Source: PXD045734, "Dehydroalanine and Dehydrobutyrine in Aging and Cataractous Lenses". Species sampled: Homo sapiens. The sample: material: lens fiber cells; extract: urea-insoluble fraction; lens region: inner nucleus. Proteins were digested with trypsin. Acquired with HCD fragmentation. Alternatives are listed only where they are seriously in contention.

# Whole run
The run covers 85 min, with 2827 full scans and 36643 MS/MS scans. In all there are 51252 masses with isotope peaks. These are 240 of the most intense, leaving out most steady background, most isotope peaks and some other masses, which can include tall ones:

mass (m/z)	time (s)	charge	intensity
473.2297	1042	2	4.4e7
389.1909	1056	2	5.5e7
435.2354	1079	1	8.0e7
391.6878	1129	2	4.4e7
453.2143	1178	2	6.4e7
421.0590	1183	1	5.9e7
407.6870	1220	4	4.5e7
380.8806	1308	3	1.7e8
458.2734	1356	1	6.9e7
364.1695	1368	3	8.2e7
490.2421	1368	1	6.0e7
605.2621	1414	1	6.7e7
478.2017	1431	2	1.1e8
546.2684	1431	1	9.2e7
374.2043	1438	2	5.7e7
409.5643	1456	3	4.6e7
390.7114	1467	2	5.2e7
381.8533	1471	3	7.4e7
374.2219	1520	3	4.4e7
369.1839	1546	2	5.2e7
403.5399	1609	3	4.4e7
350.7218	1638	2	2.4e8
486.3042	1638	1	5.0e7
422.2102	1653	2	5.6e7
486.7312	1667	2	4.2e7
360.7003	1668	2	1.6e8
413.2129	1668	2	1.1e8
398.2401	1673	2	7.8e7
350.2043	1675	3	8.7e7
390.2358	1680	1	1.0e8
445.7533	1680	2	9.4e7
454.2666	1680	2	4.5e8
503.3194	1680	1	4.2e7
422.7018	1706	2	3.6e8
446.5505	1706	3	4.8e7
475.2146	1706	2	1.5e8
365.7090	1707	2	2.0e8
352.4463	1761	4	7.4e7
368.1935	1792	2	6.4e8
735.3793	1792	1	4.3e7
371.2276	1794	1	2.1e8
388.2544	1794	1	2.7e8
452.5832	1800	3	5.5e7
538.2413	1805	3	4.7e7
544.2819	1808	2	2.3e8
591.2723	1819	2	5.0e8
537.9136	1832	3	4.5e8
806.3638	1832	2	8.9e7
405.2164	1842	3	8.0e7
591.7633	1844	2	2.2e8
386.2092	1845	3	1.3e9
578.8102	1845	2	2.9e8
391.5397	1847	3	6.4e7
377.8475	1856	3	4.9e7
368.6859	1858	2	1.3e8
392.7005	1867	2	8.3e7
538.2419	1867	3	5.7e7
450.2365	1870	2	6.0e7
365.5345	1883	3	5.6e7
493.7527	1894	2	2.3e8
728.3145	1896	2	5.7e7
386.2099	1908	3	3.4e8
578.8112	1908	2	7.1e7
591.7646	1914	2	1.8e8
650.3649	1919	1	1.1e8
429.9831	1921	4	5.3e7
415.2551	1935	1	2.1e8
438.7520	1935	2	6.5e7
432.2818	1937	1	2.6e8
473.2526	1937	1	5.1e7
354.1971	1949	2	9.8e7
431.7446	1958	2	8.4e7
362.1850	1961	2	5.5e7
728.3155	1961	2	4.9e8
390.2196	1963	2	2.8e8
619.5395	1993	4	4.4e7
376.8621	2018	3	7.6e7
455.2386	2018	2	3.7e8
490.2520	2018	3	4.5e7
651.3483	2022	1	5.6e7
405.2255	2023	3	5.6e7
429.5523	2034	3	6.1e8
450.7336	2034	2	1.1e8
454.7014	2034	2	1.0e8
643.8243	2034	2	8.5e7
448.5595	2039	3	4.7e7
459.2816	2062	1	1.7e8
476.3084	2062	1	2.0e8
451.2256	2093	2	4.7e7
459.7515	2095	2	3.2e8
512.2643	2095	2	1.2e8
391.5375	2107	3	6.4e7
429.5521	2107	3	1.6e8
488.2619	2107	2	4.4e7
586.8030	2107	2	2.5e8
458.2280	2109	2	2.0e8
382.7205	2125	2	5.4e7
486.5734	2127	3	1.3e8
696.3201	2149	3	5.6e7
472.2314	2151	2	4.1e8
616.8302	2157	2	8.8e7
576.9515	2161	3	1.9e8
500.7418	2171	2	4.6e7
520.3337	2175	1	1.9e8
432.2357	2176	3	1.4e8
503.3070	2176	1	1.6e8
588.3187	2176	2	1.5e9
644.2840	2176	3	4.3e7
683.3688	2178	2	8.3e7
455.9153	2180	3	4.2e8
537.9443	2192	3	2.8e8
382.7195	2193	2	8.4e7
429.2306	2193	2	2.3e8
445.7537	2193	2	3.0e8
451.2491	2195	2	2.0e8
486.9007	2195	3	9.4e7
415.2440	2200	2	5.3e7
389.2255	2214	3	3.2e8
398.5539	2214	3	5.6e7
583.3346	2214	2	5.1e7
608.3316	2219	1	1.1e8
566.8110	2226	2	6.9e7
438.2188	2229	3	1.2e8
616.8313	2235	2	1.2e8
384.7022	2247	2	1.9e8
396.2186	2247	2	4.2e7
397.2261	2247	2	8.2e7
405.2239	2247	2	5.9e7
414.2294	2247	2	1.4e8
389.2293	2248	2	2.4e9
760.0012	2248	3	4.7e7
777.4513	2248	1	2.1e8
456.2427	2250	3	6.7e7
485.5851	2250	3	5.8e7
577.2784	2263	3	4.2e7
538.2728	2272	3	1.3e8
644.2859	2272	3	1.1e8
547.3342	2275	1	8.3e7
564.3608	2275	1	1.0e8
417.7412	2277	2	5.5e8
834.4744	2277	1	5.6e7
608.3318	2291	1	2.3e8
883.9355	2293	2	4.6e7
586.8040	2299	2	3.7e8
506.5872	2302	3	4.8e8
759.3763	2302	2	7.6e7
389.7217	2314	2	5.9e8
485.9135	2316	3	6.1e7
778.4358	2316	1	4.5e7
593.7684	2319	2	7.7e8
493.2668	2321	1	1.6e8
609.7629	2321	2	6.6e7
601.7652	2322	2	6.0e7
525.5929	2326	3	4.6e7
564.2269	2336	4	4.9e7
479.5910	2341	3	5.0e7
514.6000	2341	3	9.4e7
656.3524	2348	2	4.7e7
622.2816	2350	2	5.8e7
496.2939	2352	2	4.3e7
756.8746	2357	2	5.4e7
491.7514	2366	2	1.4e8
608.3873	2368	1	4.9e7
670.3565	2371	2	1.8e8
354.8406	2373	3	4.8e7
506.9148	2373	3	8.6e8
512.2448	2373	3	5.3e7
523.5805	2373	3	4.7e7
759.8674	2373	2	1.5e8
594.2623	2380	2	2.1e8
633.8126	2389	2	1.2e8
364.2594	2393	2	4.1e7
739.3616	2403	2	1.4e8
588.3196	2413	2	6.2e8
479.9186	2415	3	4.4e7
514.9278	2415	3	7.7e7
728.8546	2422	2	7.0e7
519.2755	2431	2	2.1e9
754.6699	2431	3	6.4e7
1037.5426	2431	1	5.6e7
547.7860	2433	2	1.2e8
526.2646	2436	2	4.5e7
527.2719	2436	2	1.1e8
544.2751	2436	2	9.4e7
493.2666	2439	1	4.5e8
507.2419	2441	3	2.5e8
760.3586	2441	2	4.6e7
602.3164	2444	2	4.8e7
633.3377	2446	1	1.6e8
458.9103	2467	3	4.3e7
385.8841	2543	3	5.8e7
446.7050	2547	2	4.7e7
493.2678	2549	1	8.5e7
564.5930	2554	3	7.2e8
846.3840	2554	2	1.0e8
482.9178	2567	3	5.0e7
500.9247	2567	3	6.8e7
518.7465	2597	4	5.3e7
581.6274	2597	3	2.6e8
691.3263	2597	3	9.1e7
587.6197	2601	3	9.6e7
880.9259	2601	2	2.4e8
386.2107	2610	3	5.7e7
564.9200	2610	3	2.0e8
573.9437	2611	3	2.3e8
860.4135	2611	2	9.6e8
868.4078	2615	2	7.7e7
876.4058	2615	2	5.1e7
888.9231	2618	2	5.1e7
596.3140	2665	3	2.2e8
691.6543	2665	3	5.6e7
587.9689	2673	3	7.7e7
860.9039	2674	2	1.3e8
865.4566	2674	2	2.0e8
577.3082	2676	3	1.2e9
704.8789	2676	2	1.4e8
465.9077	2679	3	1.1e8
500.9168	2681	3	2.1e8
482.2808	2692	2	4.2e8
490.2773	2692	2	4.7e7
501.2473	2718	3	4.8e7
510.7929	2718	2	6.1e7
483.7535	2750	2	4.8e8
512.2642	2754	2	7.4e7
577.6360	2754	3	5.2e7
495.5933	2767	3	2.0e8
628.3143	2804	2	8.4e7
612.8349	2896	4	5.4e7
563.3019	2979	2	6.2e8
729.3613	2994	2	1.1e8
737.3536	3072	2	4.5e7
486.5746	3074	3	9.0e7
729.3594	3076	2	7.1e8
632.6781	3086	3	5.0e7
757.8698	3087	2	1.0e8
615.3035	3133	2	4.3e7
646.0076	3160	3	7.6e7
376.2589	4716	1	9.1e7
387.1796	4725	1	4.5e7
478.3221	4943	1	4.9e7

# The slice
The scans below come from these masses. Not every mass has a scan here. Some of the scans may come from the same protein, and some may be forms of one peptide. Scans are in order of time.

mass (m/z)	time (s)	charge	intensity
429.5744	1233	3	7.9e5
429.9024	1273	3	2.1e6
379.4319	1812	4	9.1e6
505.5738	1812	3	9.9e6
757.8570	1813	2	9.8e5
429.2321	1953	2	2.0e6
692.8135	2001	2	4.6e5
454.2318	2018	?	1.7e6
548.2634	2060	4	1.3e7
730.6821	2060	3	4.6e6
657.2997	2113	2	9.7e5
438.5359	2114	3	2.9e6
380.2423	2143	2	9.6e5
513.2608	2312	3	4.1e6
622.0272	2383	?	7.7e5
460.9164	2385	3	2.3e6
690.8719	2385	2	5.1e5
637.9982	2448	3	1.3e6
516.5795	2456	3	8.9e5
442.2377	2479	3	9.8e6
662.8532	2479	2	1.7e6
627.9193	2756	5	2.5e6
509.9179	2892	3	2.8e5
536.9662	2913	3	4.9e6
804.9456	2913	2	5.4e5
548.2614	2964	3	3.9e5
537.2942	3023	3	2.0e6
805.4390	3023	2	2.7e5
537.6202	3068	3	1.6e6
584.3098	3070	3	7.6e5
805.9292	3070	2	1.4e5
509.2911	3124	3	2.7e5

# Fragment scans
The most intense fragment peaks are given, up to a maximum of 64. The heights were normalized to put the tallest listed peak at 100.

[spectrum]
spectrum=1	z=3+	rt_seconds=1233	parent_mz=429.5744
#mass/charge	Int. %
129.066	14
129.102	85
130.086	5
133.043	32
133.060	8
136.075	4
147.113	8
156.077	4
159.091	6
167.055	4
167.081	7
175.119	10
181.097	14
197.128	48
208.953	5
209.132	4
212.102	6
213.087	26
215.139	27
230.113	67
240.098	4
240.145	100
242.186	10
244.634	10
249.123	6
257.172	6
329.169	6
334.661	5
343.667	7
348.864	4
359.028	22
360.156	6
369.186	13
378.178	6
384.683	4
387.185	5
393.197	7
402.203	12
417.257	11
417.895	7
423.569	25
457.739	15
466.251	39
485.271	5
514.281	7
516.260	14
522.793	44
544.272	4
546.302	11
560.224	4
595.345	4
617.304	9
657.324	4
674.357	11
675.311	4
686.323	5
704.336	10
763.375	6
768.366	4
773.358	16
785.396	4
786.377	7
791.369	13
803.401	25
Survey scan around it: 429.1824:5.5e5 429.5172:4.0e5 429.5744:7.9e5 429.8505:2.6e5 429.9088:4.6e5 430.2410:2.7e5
Ranking:
1. EILKEQENRK - very high
From: Parkinson disease protein 7 (PARK7, Q99497)
Ion assignments: [(147.113, "y_1"), (417.257, "y_3"), (209.132, "y_3++"), (546.302, "y_4"), (674.357, "y_5"), (803.401, "y_6"), (402.203, "y_6++"), (466.251, "y_7++"), (522.793, "y_8++"), (348.864, "y_8+++"), (129.102, "y_1-H2O"), (130.086, "y_1-NH3"), (329.169, "y_5-NH3++"), (785.396, "y_6-H2O"), (786.377, "y_6-NH3"), (393.197, "y_6-H2O++"), (457.739, "y_7-NH3++"), (514.281, "y_8-NH3++"), (595.345, "b_5-H2O"), (215.139, "a_2"), (423.569, "prec-H2O+++")]

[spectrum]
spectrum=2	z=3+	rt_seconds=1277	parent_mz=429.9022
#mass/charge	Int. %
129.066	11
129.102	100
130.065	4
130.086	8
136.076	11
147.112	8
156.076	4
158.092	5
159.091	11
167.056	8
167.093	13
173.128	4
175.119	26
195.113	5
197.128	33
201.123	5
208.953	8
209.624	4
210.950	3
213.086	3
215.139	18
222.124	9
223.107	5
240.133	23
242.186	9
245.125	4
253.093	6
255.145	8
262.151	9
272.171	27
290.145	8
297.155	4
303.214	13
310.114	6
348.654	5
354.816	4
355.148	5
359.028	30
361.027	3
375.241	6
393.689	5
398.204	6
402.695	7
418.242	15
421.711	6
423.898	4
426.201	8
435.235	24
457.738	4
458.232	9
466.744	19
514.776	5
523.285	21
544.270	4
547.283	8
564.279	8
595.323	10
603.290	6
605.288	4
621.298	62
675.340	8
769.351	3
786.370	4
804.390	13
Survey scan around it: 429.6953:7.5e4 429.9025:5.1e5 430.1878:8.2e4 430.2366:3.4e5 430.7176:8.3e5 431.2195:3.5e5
Relative to scan 1, this peptide measures about 0.98 Da heavier. Recurring here: that scan's y_1. Moved by the same mass, divided by the ion's charge: that scan's y_3 to 418.242, y_3++ to 209.624, y_4 to 547.283, y_5 to 675.340, y_6 to 804.390.
Ranking:
1. EILKEQEN[+0.9840]RK - very high
From: Parkinson disease protein 7 (PARK7, Q99497)
Ion assignments: [(147.112, "y_1"), (303.214, "y_2"), (418.242, "y_3"), (209.624, "y_3++"), (547.283, "y_4"), (675.340, "y_5"), (804.390, "y_6"), (402.695, "y_6++"), (466.744, "y_7++"), (523.285, "y_8++"), (129.102, "y_1-H2O"), (130.086, "y_1-NH3"), (786.370, "y_6-H2O"), (393.689, "y_6-H2O++"), (457.738, "y_7-H2O++"), (458.232, "y_7-NH3++"), (514.776, "y_8-NH3++"), (215.139, "a_2"), (423.898, "prec-H2O+++")]

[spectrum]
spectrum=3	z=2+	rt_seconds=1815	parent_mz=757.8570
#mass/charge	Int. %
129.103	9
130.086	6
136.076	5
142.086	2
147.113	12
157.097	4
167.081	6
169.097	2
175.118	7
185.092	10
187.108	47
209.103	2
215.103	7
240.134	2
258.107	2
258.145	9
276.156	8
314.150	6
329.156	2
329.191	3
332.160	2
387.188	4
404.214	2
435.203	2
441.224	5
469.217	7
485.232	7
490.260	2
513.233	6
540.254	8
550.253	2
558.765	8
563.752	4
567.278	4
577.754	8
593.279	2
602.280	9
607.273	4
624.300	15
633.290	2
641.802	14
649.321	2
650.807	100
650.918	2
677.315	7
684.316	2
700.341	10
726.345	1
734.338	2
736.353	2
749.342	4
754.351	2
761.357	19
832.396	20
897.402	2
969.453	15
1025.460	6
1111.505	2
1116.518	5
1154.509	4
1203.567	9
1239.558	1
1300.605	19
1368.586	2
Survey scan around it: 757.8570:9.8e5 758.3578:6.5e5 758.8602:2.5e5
Ranking:
1. DVPSFHAHGYQEK - very high
From: Beta-crystallin B2 (CRYBB2, P43320)
Ion assignments: [(147.113, "y_1"), (276.156, "y_2"), (404.214, "y_3"), (567.278, "y_4"), (624.300, "y_5"), (761.357, "y_6"), (832.396, "y_7"), (969.453, "y_8"), (485.232, "y_8++"), (1116.518, "y_9"), (558.765, "y_9++"), (1203.567, "y_10"), (602.280, "y_10++"), (1300.605, "y_11"), (650.807, "y_11++"), (700.341, "y_12++"), (215.103, "b_2"), (754.351, "b_7"), (1111.505, "b_10"), (1239.558, "b_11"), (1368.586, "b_12"), (129.103, "y_1-H2O"), (130.086, "y_1-NH3"), (258.145, "y_2-H2O"), (387.188, "y_3-NH3"), (550.253, "y_4-NH3"), (607.273, "y_5-NH3"), (593.279, "y_10-H2O++"), (641.802, "y_11-H2O++"), (187.108, "a_2"), (749.342, "prec-NH3++"), (157.097, "int. PS-CO"), (167.081, "int. PS-H2O"), (185.092, "int. PS"), (209.103, "int. HA"), (258.107, "int. QE"), (314.150, "int. PSF-H2O"), (332.160, "int. PSF"), (469.217, "int. PSFH"), (540.254, "int. PSFHA"), (677.315, "int. PSFHAH"), (136.076, "immonium Y")]

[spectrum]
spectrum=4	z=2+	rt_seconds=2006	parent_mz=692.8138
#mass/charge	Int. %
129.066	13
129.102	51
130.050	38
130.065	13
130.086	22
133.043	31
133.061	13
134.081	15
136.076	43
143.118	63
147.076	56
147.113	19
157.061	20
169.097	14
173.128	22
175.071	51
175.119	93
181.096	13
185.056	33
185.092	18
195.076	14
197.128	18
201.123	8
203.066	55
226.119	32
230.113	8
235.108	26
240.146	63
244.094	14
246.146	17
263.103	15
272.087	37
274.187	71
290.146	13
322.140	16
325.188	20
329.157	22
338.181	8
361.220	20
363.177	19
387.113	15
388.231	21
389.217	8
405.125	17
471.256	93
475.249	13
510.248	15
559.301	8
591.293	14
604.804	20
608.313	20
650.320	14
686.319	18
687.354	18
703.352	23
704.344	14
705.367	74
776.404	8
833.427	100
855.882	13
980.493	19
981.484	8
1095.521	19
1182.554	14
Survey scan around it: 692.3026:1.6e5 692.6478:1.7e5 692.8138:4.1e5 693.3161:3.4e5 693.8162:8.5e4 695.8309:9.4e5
Ranking:
1. DSSDFGAPHPQVQ - very high
From: Beta-crystallin B2 (CRYBB2, P43320)
Ion assignments: [(147.076, "y_1"), (246.146, "y_2"), (471.256, "y_4"), (608.313, "y_5"), (705.367, "y_6"), (776.404, "y_7"), (833.427, "y_8"), (980.493, "y_9"), (1095.521, "y_10"), (1182.554, "y_11"), (203.066, "b_2"), (405.125, "b_4"), (129.066, "y_1-H2O"), (130.050, "y_1-NH3"), (591.293, "y_5-NH3"), (185.056, "b_2-H2O"), (272.087, "b_3-H2O"), (387.113, "b_4-H2O"), (175.071, "a_2"), (226.119, "int. GAP"), (325.188, "int. PQV"), (363.177, "int. HPQ"), (559.301, "int. PHPQV")]

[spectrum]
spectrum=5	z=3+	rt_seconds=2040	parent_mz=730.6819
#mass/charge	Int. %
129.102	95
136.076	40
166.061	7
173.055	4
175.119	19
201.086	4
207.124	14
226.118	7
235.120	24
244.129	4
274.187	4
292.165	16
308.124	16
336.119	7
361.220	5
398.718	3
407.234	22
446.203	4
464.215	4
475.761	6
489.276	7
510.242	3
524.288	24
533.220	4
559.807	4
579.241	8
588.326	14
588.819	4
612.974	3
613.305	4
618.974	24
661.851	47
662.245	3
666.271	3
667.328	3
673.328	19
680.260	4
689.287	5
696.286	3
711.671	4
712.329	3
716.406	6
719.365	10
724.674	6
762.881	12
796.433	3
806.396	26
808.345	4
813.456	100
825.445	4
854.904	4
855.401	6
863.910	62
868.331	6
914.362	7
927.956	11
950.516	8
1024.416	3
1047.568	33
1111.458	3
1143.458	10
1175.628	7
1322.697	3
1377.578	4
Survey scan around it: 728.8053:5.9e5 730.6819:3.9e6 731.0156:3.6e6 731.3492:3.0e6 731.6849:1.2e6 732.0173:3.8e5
Ranking:
1. GDYKDSSDFGAPHPQVQSVR - very high
From: Beta-crystallin B2 (CRYBB2, P43320)
Ion assignments: [(175.119, "y_1"), (274.187, "y_2"), (361.220, "y_3"), (489.276, "y_4"), (716.406, "y_6"), (813.456, "y_7"), (407.234, "y_7++"), (950.516, "y_8"), (475.761, "y_8++"), (1047.568, "y_9"), (524.288, "y_9++"), (559.807, "y_10++"), (1175.628, "y_11"), (1322.697, "y_12"), (661.851, "y_12++"), (719.365, "y_13++"), (762.881, "y_14++"), (806.396, "y_15++"), (863.910, "y_16++"), (927.956, "y_17++"), (618.974, "y_17+++"), (673.328, "y_18+++"), (711.671, "y_19+++"), (173.055, "b_2"), (336.119, "b_3"), (464.215, "b_4"), (579.241, "b_5"), (666.271, "b_6"), (868.331, "b_8"), (1143.458, "b_11"), (1377.578, "b_13"), (689.287, "b_13++"), (796.433, "y_7-NH3"), (398.718, "y_7-NH3++"), (854.904, "y_16-H2O++"), (855.401, "y_16-NH3++"), (446.203, "b_4-H2O"), (308.124, "a_3"), (724.674, "prec-H2O+++"), (207.124, "int. PH-CO"), (226.118, "int. PQ"), (235.120, "int. PH"), (244.129, "int. KD"), (292.165, "int. YK"), (136.076, "immonium Y")]

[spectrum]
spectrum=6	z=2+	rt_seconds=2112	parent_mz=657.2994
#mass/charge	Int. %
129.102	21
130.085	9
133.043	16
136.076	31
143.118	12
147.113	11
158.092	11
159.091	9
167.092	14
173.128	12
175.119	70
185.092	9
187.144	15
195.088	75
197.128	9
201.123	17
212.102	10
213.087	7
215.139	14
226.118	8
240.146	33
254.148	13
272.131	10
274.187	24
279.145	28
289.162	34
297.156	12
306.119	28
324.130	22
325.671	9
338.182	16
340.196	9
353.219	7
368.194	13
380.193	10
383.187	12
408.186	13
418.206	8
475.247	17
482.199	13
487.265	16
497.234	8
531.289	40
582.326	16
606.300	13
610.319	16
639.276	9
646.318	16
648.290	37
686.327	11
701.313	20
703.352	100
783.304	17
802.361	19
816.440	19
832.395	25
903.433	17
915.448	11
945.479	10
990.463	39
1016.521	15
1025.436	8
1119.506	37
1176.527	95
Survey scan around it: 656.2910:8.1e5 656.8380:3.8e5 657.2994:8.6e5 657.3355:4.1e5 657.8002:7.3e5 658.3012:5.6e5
Ranking:
1. HGESAWN[+0.9840]LENR - very high
From: Phosphoglycerate mutase 1 (PGAM1, P18669)
Ion assignments: [(175.119, "y_1"), (289.162, "y_2"), (418.206, "y_3"), (531.289, "y_4"), (646.318, "y_5"), (832.395, "y_6"), (903.433, "y_7"), (990.463, "y_8"), (1119.506, "y_9"), (1176.527, "y_10"), (195.088, "b_2"), (324.130, "b_3"), (482.199, "b_5"), (783.304, "b_7"), (1025.436, "b_9"), (158.092, "y_1-NH3"), (408.186, "y_6-NH3++"), (306.119, "b_3-H2O"), (167.092, "a_2"), (648.290, "prec-H2O++"), (159.091, "immonium W")]

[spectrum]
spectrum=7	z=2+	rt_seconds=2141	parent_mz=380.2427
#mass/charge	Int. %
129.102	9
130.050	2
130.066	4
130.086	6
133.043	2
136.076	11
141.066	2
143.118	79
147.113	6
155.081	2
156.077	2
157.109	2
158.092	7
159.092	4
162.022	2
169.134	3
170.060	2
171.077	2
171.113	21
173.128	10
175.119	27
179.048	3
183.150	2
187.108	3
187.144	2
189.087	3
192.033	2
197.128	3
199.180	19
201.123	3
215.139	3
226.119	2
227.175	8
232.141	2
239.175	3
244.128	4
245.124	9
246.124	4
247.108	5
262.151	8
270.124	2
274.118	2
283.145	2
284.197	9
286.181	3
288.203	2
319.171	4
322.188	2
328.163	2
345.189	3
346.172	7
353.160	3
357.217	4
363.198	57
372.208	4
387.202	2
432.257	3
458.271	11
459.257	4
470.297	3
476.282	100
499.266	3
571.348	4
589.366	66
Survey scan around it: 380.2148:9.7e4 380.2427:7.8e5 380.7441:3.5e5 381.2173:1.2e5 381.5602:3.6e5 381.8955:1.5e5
Ranking:
1. GLILTSR - very high
From: Parkinson disease protein 7 (PARK7, Q99497)
Ion assignments: [(175.119, "y_1"), (262.151, "y_2"), (363.198, "y_3"), (476.282, "y_4"), (589.366, "y_5"), (171.113, "b_2"), (284.197, "b_3"), (157.109, "y_1-H2O"), (158.092, "y_1-NH3"), (245.124, "y_2-NH3"), (345.189, "y_3-H2O"), (346.172, "y_3-NH3"), (458.271, "y_4-H2O"), (459.257, "y_4-NH3"), (286.181, "y_5-H2O++"), (143.118, "a_2"), (171.077, "int. TS-H2O"), (187.144, "int. LT-CO"), (189.087, "int. TS"), (197.128, "int. LT-H2O"), (199.180, "int. LI-CO"), (215.139, "int. LT"), (227.175, "int. LI")]

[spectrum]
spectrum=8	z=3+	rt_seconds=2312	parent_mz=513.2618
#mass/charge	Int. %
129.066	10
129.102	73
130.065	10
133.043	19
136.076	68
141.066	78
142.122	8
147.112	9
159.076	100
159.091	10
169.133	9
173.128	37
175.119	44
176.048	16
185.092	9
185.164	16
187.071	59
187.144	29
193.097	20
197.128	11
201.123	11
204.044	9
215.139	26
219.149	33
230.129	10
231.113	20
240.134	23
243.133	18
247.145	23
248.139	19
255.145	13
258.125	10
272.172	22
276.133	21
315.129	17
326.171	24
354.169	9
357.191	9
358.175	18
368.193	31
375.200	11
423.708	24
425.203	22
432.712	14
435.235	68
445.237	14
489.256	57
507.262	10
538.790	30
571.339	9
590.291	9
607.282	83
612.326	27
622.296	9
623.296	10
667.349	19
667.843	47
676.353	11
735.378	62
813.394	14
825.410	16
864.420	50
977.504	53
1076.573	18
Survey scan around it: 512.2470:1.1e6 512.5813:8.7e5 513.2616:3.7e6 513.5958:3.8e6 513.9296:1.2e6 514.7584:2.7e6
Ranking:
1. GEQFVLEKGDYPR - very high
From: Beta-crystallin B3 (CRYBB3, P26998)
Ion assignments: [(175.119, "y_1"), (272.172, "y_2"), (435.235, "y_3"), (607.282, "y_5"), (735.378, "y_6"), (368.193, "y_6++"), (864.420, "y_7"), (432.712, "y_7++"), (977.504, "y_8"), (489.256, "y_8++"), (1076.573, "y_9"), (538.790, "y_9++"), (612.326, "y_10++"), (676.353, "y_11++"), (187.071, "b_2"), (315.129, "b_3"), (255.145, "y_2-NH3"), (423.708, "y_7-H2O++"), (667.349, "y_11-H2O++"), (667.843, "y_11-NH3++"), (159.076, "a_2"), (215.139, "int. LE-CO"), (219.149, "int. FV-CO"), (243.133, "int. LE"), (247.145, "int. FV"), (248.139, "int. QF-CO"), (276.133, "int. QF"), (375.200, "int. QFV"), (136.076, "immonium Y")]

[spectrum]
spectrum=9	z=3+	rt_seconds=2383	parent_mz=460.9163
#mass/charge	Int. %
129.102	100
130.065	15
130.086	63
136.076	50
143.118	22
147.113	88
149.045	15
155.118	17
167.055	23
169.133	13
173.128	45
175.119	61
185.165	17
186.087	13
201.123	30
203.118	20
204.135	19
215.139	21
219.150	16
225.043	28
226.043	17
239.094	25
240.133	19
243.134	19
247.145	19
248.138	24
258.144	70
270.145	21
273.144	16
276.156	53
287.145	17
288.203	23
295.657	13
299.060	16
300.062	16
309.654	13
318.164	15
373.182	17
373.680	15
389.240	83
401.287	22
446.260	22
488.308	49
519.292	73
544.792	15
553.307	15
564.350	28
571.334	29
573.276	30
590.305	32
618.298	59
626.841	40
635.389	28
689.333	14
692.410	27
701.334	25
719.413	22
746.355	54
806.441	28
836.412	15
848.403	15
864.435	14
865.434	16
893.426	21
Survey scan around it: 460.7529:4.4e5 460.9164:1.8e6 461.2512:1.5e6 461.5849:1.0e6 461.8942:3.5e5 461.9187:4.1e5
Ranking:
1. [+57.0215]-AFRGEQFVLEK - high
From: Beta-crystallin B3 (CRYBB3, P26998)
Ion assignments: [(147.113, "y_1"), (276.156, "y_2"), (389.240, "y_3"), (488.308, "y_4"), (553.307, "y_9++"), (626.841, "y_10++"), (618.298, "b_5"), (309.654, "b_5++"), (746.355, "b_6"), (373.680, "b_6++"), (893.426, "b_7"), (129.102, "y_1-H2O"), (130.086, "y_1-NH3"), (258.144, "y_2-H2O"), (544.792, "y_9-NH3++"), (248.138, "a_2"), (590.305, "a_5"), (865.434, "a_7")]

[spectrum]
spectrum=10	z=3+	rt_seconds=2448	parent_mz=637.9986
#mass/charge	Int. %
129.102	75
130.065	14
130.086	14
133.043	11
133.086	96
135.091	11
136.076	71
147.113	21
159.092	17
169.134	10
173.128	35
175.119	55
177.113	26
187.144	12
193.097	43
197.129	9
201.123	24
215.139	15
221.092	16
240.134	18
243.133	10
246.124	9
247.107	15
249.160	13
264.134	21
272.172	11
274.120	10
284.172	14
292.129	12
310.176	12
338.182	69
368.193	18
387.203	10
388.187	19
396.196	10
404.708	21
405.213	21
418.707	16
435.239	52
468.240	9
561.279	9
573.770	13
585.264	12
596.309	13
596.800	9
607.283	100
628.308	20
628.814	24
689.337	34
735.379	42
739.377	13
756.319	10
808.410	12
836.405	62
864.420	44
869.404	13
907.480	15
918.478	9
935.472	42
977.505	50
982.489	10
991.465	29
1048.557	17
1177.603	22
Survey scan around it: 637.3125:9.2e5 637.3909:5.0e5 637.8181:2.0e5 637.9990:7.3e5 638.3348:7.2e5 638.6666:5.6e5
Relative to scan 8, this peptide measures about 374.21 Da heavier. The peaks in common include that scan's y_1, y_2, y_3, y_5, y_6, y_6++, y_7 and y_8. Shifted by that mass: scan 8's b_2 to 561.279 (b_5 here), b_3 to 689.337 (b_6 here).
Ranking:
1. AFRGEQFVLEKGDYPR - very high
From: Beta-crystallin B3 (CRYBB3, P26998)
Ion assignments: [(175.119, "y_1"), (272.172, "y_2"), (435.239, "y_3"), (607.283, "y_5"), (735.379, "y_6"), (368.193, "y_6++"), (864.420, "y_7"), (977.505, "y_8"), (561.279, "b_5"), (689.337, "b_6"), (836.405, "b_7"), (418.707, "b_7++"), (935.472, "b_8"), (468.240, "b_8++"), (1048.557, "b_9"), (1177.603, "b_10"), (739.377, "b_13++"), (808.410, "a_7"), (907.480, "a_8"), (215.139, "int. LE-CO"), (243.133, "int. LE"), (136.076, "immonium Y")]

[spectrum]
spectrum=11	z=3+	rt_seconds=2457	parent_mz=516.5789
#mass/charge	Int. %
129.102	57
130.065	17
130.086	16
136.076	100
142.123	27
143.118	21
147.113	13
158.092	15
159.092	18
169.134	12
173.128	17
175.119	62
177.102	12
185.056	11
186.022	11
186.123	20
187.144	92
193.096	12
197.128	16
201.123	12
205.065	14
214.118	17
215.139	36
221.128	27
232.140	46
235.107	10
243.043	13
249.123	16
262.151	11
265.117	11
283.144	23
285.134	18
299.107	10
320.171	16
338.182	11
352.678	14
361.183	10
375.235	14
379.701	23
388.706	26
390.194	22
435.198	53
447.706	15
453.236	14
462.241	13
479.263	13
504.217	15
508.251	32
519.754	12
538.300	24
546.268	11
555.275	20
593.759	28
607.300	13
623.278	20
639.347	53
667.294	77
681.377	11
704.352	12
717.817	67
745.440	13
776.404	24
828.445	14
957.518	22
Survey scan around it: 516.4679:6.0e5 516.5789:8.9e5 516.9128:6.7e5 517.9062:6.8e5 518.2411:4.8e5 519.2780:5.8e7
Ranking:
1. ITFYEDRDFQ[+0.9840]GR - very high
From: Gamma-crystallin A (CRYGA, P11844)
Ion assignments: [(175.119, "y_1"), (232.140, "y_2"), (361.183, "y_3"), (508.251, "y_4"), (623.278, "y_5"), (390.194, "y_6++"), (447.706, "y_7++"), (593.759, "y_9++"), (667.294, "y_10++"), (717.817, "y_11++"), (215.139, "b_2"), (158.092, "y_1-NH3"), (197.128, "b_2-H2O"), (187.144, "a_2"), (221.128, "int. TF-CO"), (249.123, "int. TF"), (136.076, "immonium Y")]

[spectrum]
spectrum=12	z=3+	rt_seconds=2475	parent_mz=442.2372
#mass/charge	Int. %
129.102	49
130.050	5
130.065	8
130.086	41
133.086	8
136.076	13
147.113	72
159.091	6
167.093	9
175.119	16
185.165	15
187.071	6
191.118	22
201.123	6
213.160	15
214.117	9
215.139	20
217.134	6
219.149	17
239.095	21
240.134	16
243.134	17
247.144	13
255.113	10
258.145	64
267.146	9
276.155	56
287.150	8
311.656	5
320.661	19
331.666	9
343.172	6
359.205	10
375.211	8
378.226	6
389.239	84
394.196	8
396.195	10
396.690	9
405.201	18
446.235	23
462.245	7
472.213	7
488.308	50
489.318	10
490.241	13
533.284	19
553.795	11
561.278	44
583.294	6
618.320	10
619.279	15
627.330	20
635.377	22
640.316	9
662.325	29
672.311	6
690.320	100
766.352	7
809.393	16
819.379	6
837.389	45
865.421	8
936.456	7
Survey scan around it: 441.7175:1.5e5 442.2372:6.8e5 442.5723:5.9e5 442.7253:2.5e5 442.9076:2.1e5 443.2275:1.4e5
Relative to scan 9, this peptide measures about 56.04 Da lighter. Recurring here: scan 9's y_1, y_2, y_3 and y_4. Shifted by that mass: scan 9's b_6 to 690.320, b_7 to 837.389.
Ranking:
1. AFRGEQ[+0.9840]FVLEK - very high
From: Beta-crystallin B3 (CRYBB3, P26998)
Ion assignments: [(147.113, "y_1"), (276.155, "y_2"), (389.239, "y_3"), (488.308, "y_4"), (635.377, "y_5"), (553.795, "y_9++"), (627.330, "y_10++"), (375.211, "b_3"), (561.278, "b_5"), (690.320, "b_6"), (837.389, "b_7"), (936.456, "b_8"), (129.102, "y_1-H2O"), (130.086, "y_1-NH3"), (258.145, "y_2-H2O"), (618.320, "y_10-H2O++"), (672.311, "b_6-H2O"), (819.379, "b_7-H2O"), (191.118, "a_2"), (533.284, "a_5"), (662.325, "a_6"), (809.393, "a_7"), (185.165, "int. VL-CO"), (187.071, "int. GE"), (213.160, "int. VL"), (215.139, "int. LE-CO"), (219.149, "int. FV-CO"), (243.134, "int. LE"), (247.144, "int. FV"), (343.172, "int. RGE"), (472.213, "int. RGEQ[+0.9840]"), (490.241, "int. FRGE")]

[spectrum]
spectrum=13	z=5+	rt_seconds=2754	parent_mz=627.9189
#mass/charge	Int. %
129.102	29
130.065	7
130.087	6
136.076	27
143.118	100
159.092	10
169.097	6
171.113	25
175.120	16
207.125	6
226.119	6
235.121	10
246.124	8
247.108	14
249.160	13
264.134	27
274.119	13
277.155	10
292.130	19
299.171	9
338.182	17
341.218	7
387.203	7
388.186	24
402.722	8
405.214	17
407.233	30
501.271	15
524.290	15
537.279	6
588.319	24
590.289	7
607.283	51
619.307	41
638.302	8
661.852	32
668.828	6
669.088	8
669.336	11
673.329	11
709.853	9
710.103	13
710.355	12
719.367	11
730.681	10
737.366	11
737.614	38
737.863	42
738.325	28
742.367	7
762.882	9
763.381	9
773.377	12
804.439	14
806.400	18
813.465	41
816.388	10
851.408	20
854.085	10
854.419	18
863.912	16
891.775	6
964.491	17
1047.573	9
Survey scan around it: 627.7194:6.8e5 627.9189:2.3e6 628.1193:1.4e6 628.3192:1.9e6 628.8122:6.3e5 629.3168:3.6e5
Ranking:
1. GLQYLLEKGDYKDSSDFGAPHPQVQSVR at M+1 - high
From: Beta-crystallin B2 (CRYBB2, P43320)
Ion assignments: [(175.120, "y_1"), (813.465, "y_7"), (407.233, "y_7++"), (1047.573, "y_9"), (524.290, "y_9++"), (588.319, "y_11++"), (661.852, "y_12++"), (719.367, "y_13++"), (762.882, "y_14++"), (806.400, "y_15++"), (863.912, "y_16++"), (673.329, "y_18+++"), (730.681, "y_20+++"), (773.377, "y_21+++"), (816.388, "y_22+++"), (854.085, "y_23+++"), (891.775, "y_24+++"), (171.113, "b_2"), (299.171, "b_3"), (710.355, "y_13-H2O++"), (143.118, "a_2"), (169.097, "int. AP"), (207.125, "int. PH-CO"), (226.119, "int. PQ"), (235.121, "int. PH"), (249.160, "int. YL-CO"), (264.134, "int. QY-CO"), (277.155, "int. YL"), (292.130, "int. QY"), (405.214, "int. LQY"), (136.076, "immonium Y"), (763.381, "y_14++ iso1"), (854.419, "y_23+++ iso1")]

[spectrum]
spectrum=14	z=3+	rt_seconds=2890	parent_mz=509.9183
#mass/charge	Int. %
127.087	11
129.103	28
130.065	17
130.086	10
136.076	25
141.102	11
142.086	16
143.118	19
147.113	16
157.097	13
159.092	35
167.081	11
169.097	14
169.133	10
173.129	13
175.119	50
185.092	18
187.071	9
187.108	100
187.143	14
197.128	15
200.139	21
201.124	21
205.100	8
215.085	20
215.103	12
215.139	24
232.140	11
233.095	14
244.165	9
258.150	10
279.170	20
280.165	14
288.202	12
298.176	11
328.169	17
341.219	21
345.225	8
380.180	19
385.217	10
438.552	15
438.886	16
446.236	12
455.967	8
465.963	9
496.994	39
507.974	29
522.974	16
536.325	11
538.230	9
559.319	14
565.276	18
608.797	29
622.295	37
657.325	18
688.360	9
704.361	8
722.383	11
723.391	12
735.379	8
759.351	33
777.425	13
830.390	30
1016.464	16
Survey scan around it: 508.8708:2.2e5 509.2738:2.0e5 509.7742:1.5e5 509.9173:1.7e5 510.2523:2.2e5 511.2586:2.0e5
Ranking:
1. DVPSLWAHGFQDR - very high
From: Beta-crystallin B3 (CRYBB3, P26998)
Ion assignments: [(175.119, "y_1"), (565.276, "y_4"), (622.295, "y_5"), (759.351, "y_6"), (380.180, "y_6++"), (830.390, "y_7"), (1016.464, "y_8"), (608.797, "y_10++"), (657.325, "y_11++"), (438.552, "y_11+++"), (215.103, "b_2"), (187.108, "a_2"), (280.165, "int. PSL-H2O"), (298.176, "int. PSL"), (159.092, "immonium W"), (438.886, "y_11+++ iso1")]

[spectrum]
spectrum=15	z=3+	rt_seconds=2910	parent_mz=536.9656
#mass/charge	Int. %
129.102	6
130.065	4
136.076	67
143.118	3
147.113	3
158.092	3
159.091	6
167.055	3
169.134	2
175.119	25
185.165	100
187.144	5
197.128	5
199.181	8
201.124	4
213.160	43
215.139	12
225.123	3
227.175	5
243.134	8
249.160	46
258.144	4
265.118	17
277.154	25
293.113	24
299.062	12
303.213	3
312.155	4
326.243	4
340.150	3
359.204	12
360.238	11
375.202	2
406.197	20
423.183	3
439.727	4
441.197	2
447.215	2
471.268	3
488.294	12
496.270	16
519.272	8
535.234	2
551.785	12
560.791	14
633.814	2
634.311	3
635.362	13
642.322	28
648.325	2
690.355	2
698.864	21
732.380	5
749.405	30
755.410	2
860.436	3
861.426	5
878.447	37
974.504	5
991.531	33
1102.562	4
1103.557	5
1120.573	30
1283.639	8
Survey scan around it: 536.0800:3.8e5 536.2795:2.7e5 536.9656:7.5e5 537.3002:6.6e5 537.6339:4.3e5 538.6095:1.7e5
Ranking:
1. VILYELENFQGKR - very high
From: Beta-crystallin B3 (CRYBB3, P26998)
Ion assignments: [(175.119, "y_1"), (303.213, "y_2"), (360.238, "y_3"), (488.294, "y_4"), (635.362, "y_5"), (749.405, "y_6"), (375.202, "y_6++"), (878.447, "y_7"), (439.727, "y_7++"), (991.531, "y_8"), (496.270, "y_8++"), (1120.573, "y_9"), (560.791, "y_9++"), (1283.639, "y_10"), (642.322, "y_10++"), (698.864, "y_11++"), (755.410, "y_12++"), (213.160, "b_2"), (326.243, "b_3"), (158.092, "y_1-NH3"), (471.268, "y_4-NH3"), (732.380, "y_6-NH3"), (860.436, "y_7-H2O"), (861.426, "y_7-NH3"), (1102.562, "y_9-H2O"), (551.785, "y_9-H2O++"), (633.814, "y_10-NH3++"), (690.355, "y_11-NH3++"), (185.165, "a_2"), (199.181, "int. IL-CO"), (215.139, "int. EL-CO"), (225.123, "int. EL-H2O"), (227.175, "int. IL"), (243.134, "int. EL"), (249.160, "int. LY-CO"), (265.118, "int. YE-CO"), (277.154, "int. LY"), (293.113, "int. YE"), (406.197, "int. LYE"), (136.076, "immonium Y"), (634.311, "y_10-NH3++ iso1"), (1103.557, "y_9-H2O iso1")]

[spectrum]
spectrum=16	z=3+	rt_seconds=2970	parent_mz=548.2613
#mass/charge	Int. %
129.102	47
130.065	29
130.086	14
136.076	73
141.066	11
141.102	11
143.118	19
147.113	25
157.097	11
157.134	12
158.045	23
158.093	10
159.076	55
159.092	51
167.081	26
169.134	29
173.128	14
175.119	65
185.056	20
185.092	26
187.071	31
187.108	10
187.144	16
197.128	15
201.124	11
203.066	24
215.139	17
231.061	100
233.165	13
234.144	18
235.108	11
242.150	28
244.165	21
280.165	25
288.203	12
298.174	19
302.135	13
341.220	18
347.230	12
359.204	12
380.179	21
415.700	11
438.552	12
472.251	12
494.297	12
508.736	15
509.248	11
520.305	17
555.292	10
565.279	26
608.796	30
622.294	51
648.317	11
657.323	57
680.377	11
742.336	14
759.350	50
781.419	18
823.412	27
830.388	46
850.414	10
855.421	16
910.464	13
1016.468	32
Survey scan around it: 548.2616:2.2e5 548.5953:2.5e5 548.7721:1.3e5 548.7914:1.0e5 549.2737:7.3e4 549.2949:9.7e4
Relative to scan 14, this peptide measures about 115.03 Da heavier. Shared peaks include that scan's y_5, y_6, y_6++, y_7, y_8, y_10++, y_11++ and y_11+++.
Ranking:
1. DDVPSLWAHGFQDR - very high
From: Beta-crystallin B3 (CRYBB3, P26998)
Ion assignments: [(175.119, "y_1"), (622.294, "y_5"), (759.350, "y_6"), (380.179, "y_6++"), (830.388, "y_7"), (415.700, "y_7++"), (1016.468, "y_8"), (508.736, "y_8++"), (608.796, "y_10++"), (657.323, "y_11++"), (438.552, "y_11+++"), (231.061, "b_2"), (158.093, "y_1-NH3"), (648.317, "y_11-H2O++"), (203.066, "a_2"), (302.135, "a_3"), (157.097, "int. PS-CO"), (167.081, "int. PS-H2O"), (169.134, "int. VP-CO"), (173.128, "int. SL-CO"), (185.092, "int. PS"), (197.128, "int. VP"), (201.124, "int. SL"), (280.165, "int. PSL-H2O"), (298.174, "int. PSL"), (555.292, "int. PSLWA"), (159.092, "immonium W")]

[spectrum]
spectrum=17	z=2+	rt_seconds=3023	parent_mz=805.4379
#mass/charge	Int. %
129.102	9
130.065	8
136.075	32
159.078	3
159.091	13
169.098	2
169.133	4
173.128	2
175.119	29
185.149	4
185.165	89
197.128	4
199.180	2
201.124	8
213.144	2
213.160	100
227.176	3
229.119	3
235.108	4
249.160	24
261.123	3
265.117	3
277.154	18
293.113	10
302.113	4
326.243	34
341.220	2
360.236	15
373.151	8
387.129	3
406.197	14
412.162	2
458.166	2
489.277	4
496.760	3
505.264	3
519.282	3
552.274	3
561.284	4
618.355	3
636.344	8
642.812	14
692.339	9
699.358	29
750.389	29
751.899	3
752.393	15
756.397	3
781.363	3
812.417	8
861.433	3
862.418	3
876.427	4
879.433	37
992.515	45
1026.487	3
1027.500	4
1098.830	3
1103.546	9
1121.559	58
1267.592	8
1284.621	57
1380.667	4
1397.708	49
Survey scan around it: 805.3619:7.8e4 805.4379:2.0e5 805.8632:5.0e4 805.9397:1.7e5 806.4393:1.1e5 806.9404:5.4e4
Relative to scan 15, this peptide measures about 0.99 Da heavier. Shared peaks include scan 15's b_2, b_3, y_1 and y_3. Moved by the same mass: scan 15's y_4 to 489.277, y_5 to 636.344, y_6 to 750.389, y_7 to 879.433, y_8 to 992.515.
Ranking:
1. VILYELENFQ[+0.9840]GKR - very high
From: Beta-crystallin B3 (CRYBB3, P26998)
Ion assignments: [(175.119, "y_1"), (360.236, "y_3"), (489.277, "y_4"), (636.344, "y_5"), (750.389, "y_6"), (879.433, "y_7"), (992.515, "y_8"), (496.760, "y_8++"), (1121.559, "y_9"), (561.284, "y_9++"), (1284.621, "y_10"), (642.812, "y_10++"), (1397.708, "y_11"), (699.358, "y_11++"), (213.160, "b_2"), (326.243, "b_3"), (618.355, "b_5"), (861.433, "y_7-H2O"), (1103.546, "y_9-H2O"), (552.274, "y_9-H2O++"), (1267.592, "y_10-NH3"), (1380.667, "y_11-NH3"), (185.165, "a_2"), (199.180, "int. IL-CO"), (227.176, "int. IL"), (249.160, "int. LY-CO"), (265.117, "int. YE-CO"), (277.154, "int. LY"), (293.113, "int. YE"), (406.197, "int. LYE"), (519.282, "int. ILYE"), (136.075, "immonium Y")]

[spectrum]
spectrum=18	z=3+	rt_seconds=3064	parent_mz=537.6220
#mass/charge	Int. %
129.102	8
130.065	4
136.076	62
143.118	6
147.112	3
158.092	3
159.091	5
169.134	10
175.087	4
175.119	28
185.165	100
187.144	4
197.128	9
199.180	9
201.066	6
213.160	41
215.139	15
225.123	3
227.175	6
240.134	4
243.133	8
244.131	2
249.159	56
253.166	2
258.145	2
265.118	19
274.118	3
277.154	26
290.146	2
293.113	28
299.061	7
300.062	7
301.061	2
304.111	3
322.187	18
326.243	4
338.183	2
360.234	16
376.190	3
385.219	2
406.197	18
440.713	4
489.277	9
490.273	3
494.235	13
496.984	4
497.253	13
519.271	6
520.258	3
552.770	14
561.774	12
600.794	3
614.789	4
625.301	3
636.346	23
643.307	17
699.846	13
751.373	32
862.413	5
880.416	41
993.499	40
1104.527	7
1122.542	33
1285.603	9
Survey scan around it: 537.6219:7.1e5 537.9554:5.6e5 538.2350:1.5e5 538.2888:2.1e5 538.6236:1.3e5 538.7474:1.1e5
Relative to scan 17, this peptide measures about 0.98 Da heavier. Shared peaks include scan 17's b_2, b_3, y_1, y_3, y_4 and y_5. Shifted by that mass, divided by the ion's charge: scan 17's y_6 to 751.373, y_7 to 880.416, y_8 to 993.499, y_8++ to 497.253, y_9 to 1122.542.
Ranking:
1. VILYELEN[+0.9840]FQ[+0.9840]GKR - very high
From: Beta-crystallin B3 (CRYBB3, P26998)
Ion assignments: [(175.119, "y_1"), (360.234, "y_3"), (489.277, "y_4"), (636.346, "y_5"), (751.373, "y_6"), (376.190, "y_6++"), (880.416, "y_7"), (440.713, "y_7++"), (993.499, "y_8"), (497.253, "y_8++"), (1122.542, "y_9"), (561.774, "y_9++"), (1285.603, "y_10"), (643.307, "y_10++"), (699.846, "y_11++"), (213.160, "b_2"), (326.243, "b_3"), (158.092, "y_1-NH3"), (862.413, "y_7-H2O"), (1104.527, "y_9-H2O"), (552.770, "y_9-H2O++"), (185.165, "a_2"), (199.180, "int. IL-CO"), (215.139, "int. EL-CO"), (225.123, "int. EL-H2O"), (227.175, "int. IL"), (243.133, "int. EL"), (249.159, "int. LY-CO"), (265.118, "int. YE-CO"), (277.154, "int. LY"), (293.113, "int. YE"), (406.197, "int. LYE"), (136.076, "immonium Y")]

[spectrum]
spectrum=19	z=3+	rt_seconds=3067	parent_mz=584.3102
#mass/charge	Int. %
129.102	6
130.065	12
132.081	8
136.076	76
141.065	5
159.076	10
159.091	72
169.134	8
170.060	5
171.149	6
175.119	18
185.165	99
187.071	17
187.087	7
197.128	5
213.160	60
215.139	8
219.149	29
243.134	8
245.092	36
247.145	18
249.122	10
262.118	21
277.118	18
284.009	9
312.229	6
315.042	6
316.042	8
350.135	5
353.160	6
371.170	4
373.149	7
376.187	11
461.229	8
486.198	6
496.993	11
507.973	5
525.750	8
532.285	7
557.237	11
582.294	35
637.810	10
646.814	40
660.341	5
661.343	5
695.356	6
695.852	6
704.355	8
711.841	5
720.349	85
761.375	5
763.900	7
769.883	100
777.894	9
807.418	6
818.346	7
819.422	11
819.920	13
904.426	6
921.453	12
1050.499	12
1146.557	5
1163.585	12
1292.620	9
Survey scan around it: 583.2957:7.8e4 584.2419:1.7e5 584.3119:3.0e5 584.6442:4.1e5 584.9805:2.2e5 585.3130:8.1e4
Ranking: none found

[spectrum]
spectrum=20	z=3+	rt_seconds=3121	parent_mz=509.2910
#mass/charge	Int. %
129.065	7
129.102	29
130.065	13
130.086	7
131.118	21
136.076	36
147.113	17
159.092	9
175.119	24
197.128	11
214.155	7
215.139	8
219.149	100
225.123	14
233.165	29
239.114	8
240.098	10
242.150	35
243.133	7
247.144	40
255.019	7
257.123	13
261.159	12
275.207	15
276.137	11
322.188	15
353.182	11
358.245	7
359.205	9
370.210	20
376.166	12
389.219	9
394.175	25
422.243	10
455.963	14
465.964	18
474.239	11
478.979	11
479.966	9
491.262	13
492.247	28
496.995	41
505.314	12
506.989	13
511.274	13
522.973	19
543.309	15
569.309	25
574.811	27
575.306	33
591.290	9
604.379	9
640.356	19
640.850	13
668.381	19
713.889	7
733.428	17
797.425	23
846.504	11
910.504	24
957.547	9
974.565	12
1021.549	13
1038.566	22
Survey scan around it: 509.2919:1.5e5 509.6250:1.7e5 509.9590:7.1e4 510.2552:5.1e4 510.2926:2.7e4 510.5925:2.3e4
Ranking:
1. VFLQQLEVFM[+15.9949]KK - very high
From: Betaine--homocysteine S-methyltransferase 1 (BHMT, Q93088)
Ion assignments: [(147.113, "y_1"), (275.207, "y_2"), (422.243, "y_3"), (569.309, "y_4"), (668.381, "y_5"), (797.425, "y_6"), (910.504, "y_7"), (1038.566, "y_8"), (640.356, "y_10++"), (713.889, "y_11++"), (247.144, "b_2"), (957.547, "b_8"), (129.102, "y_1-H2O"), (130.086, "y_1-NH3"), (358.245, "y_3-CH4SO"), (505.314, "y_4-CH4SO"), (604.379, "y_5-CH4SO"), (733.428, "y_6-CH4SO"), (846.504, "y_7-CH4SO"), (974.565, "y_8-CH4SO"), (1021.549, "y_8-NH3"), (511.274, "y_8-NH3++"), (574.811, "y_9-H2O++"), (575.306, "y_9-NH3++"), (219.149, "a_2"), (370.210, "int. LQQ"), (389.219, "int. FLQ")]

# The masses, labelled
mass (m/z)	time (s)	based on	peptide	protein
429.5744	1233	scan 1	EILKEQENRK	PARK7
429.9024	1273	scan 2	EILKEQEN[+0.9840]RK	PARK7
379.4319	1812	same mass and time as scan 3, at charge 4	DVPSFHAHGYQEK	CRYBB2
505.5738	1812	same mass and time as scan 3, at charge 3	DVPSFHAHGYQEK	CRYBB2
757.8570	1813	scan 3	DVPSFHAHGYQEK	CRYBB2
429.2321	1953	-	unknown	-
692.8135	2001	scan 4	DSSDFGAPHPQVQ	CRYBB2
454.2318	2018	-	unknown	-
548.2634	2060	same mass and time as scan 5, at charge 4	GDYKDSSDFGAPHPQVQSVR	CRYBB2
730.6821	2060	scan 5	GDYKDSSDFGAPHPQVQSVR	CRYBB2
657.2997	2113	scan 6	HGESAWN[+0.9840]LENR	PGAM1
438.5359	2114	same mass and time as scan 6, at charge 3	HGESAWN[+0.9840]LENR	PGAM1
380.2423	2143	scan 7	GLILTSR	PARK7
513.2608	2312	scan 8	GEQFVLEKGDYPR	CRYBB3
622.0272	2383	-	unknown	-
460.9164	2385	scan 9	[+57.0215]-AFRGEQFVLEK	CRYBB3
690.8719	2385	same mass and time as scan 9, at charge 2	[+57.0215]-AFRGEQFVLEK	CRYBB3
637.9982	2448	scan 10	AFRGEQFVLEKGDYPR	CRYBB3
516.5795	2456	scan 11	ITFYEDRDFQ[+0.9840]GR	CRYGA
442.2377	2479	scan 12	AFRGEQ[+0.9840]FVLEK	CRYBB3
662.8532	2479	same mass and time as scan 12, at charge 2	AFRGEQ[+0.9840]FVLEK	CRYBB3
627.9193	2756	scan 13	GLQYLLEKGDYKDSSDFGAPHPQVQSVR at M+1	CRYBB2
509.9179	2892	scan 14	DVPSLWAHGFQDR	CRYBB3
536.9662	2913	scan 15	VILYELENFQGKR	CRYBB3
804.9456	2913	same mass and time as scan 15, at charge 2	VILYELENFQGKR	CRYBB3
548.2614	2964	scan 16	DDVPSLWAHGFQDR	CRYBB3
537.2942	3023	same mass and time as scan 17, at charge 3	VILYELENFQ[+0.9840]GKR	CRYBB3
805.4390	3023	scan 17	VILYELENFQ[+0.9840]GKR	CRYBB3
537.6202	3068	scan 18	VILYELEN[+0.9840]FQ[+0.9840]GKR	CRYBB3
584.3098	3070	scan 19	unknown	-
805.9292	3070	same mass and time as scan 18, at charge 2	VILYELEN[+0.9840]FQ[+0.9840]GKR	CRYBB3
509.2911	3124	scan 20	VFLQQLEVFM[+15.9949]KK	BHMT

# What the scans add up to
- Scans 1, 2 and 7: 2 peptides of Parkinson disease protein 7 (PARK7, Q99497). These scans cover residues 90-99 and 150-156 of its 189 residues.
- Scans 3, 4, 5 and 13: 4 peptides of Beta-crystallin B2 (CRYBB2, P43320). These scans cover residues 128-140 and 161-188 of its 205 residues.
- Scans 8, 9, 10, 12, 14, 15, 16, 17 and 18: 6 peptides of Beta-crystallin B3 (CRYBB3, P26998). These scans cover residues 26-38, 73-88 and 134-147 of its 211 residues.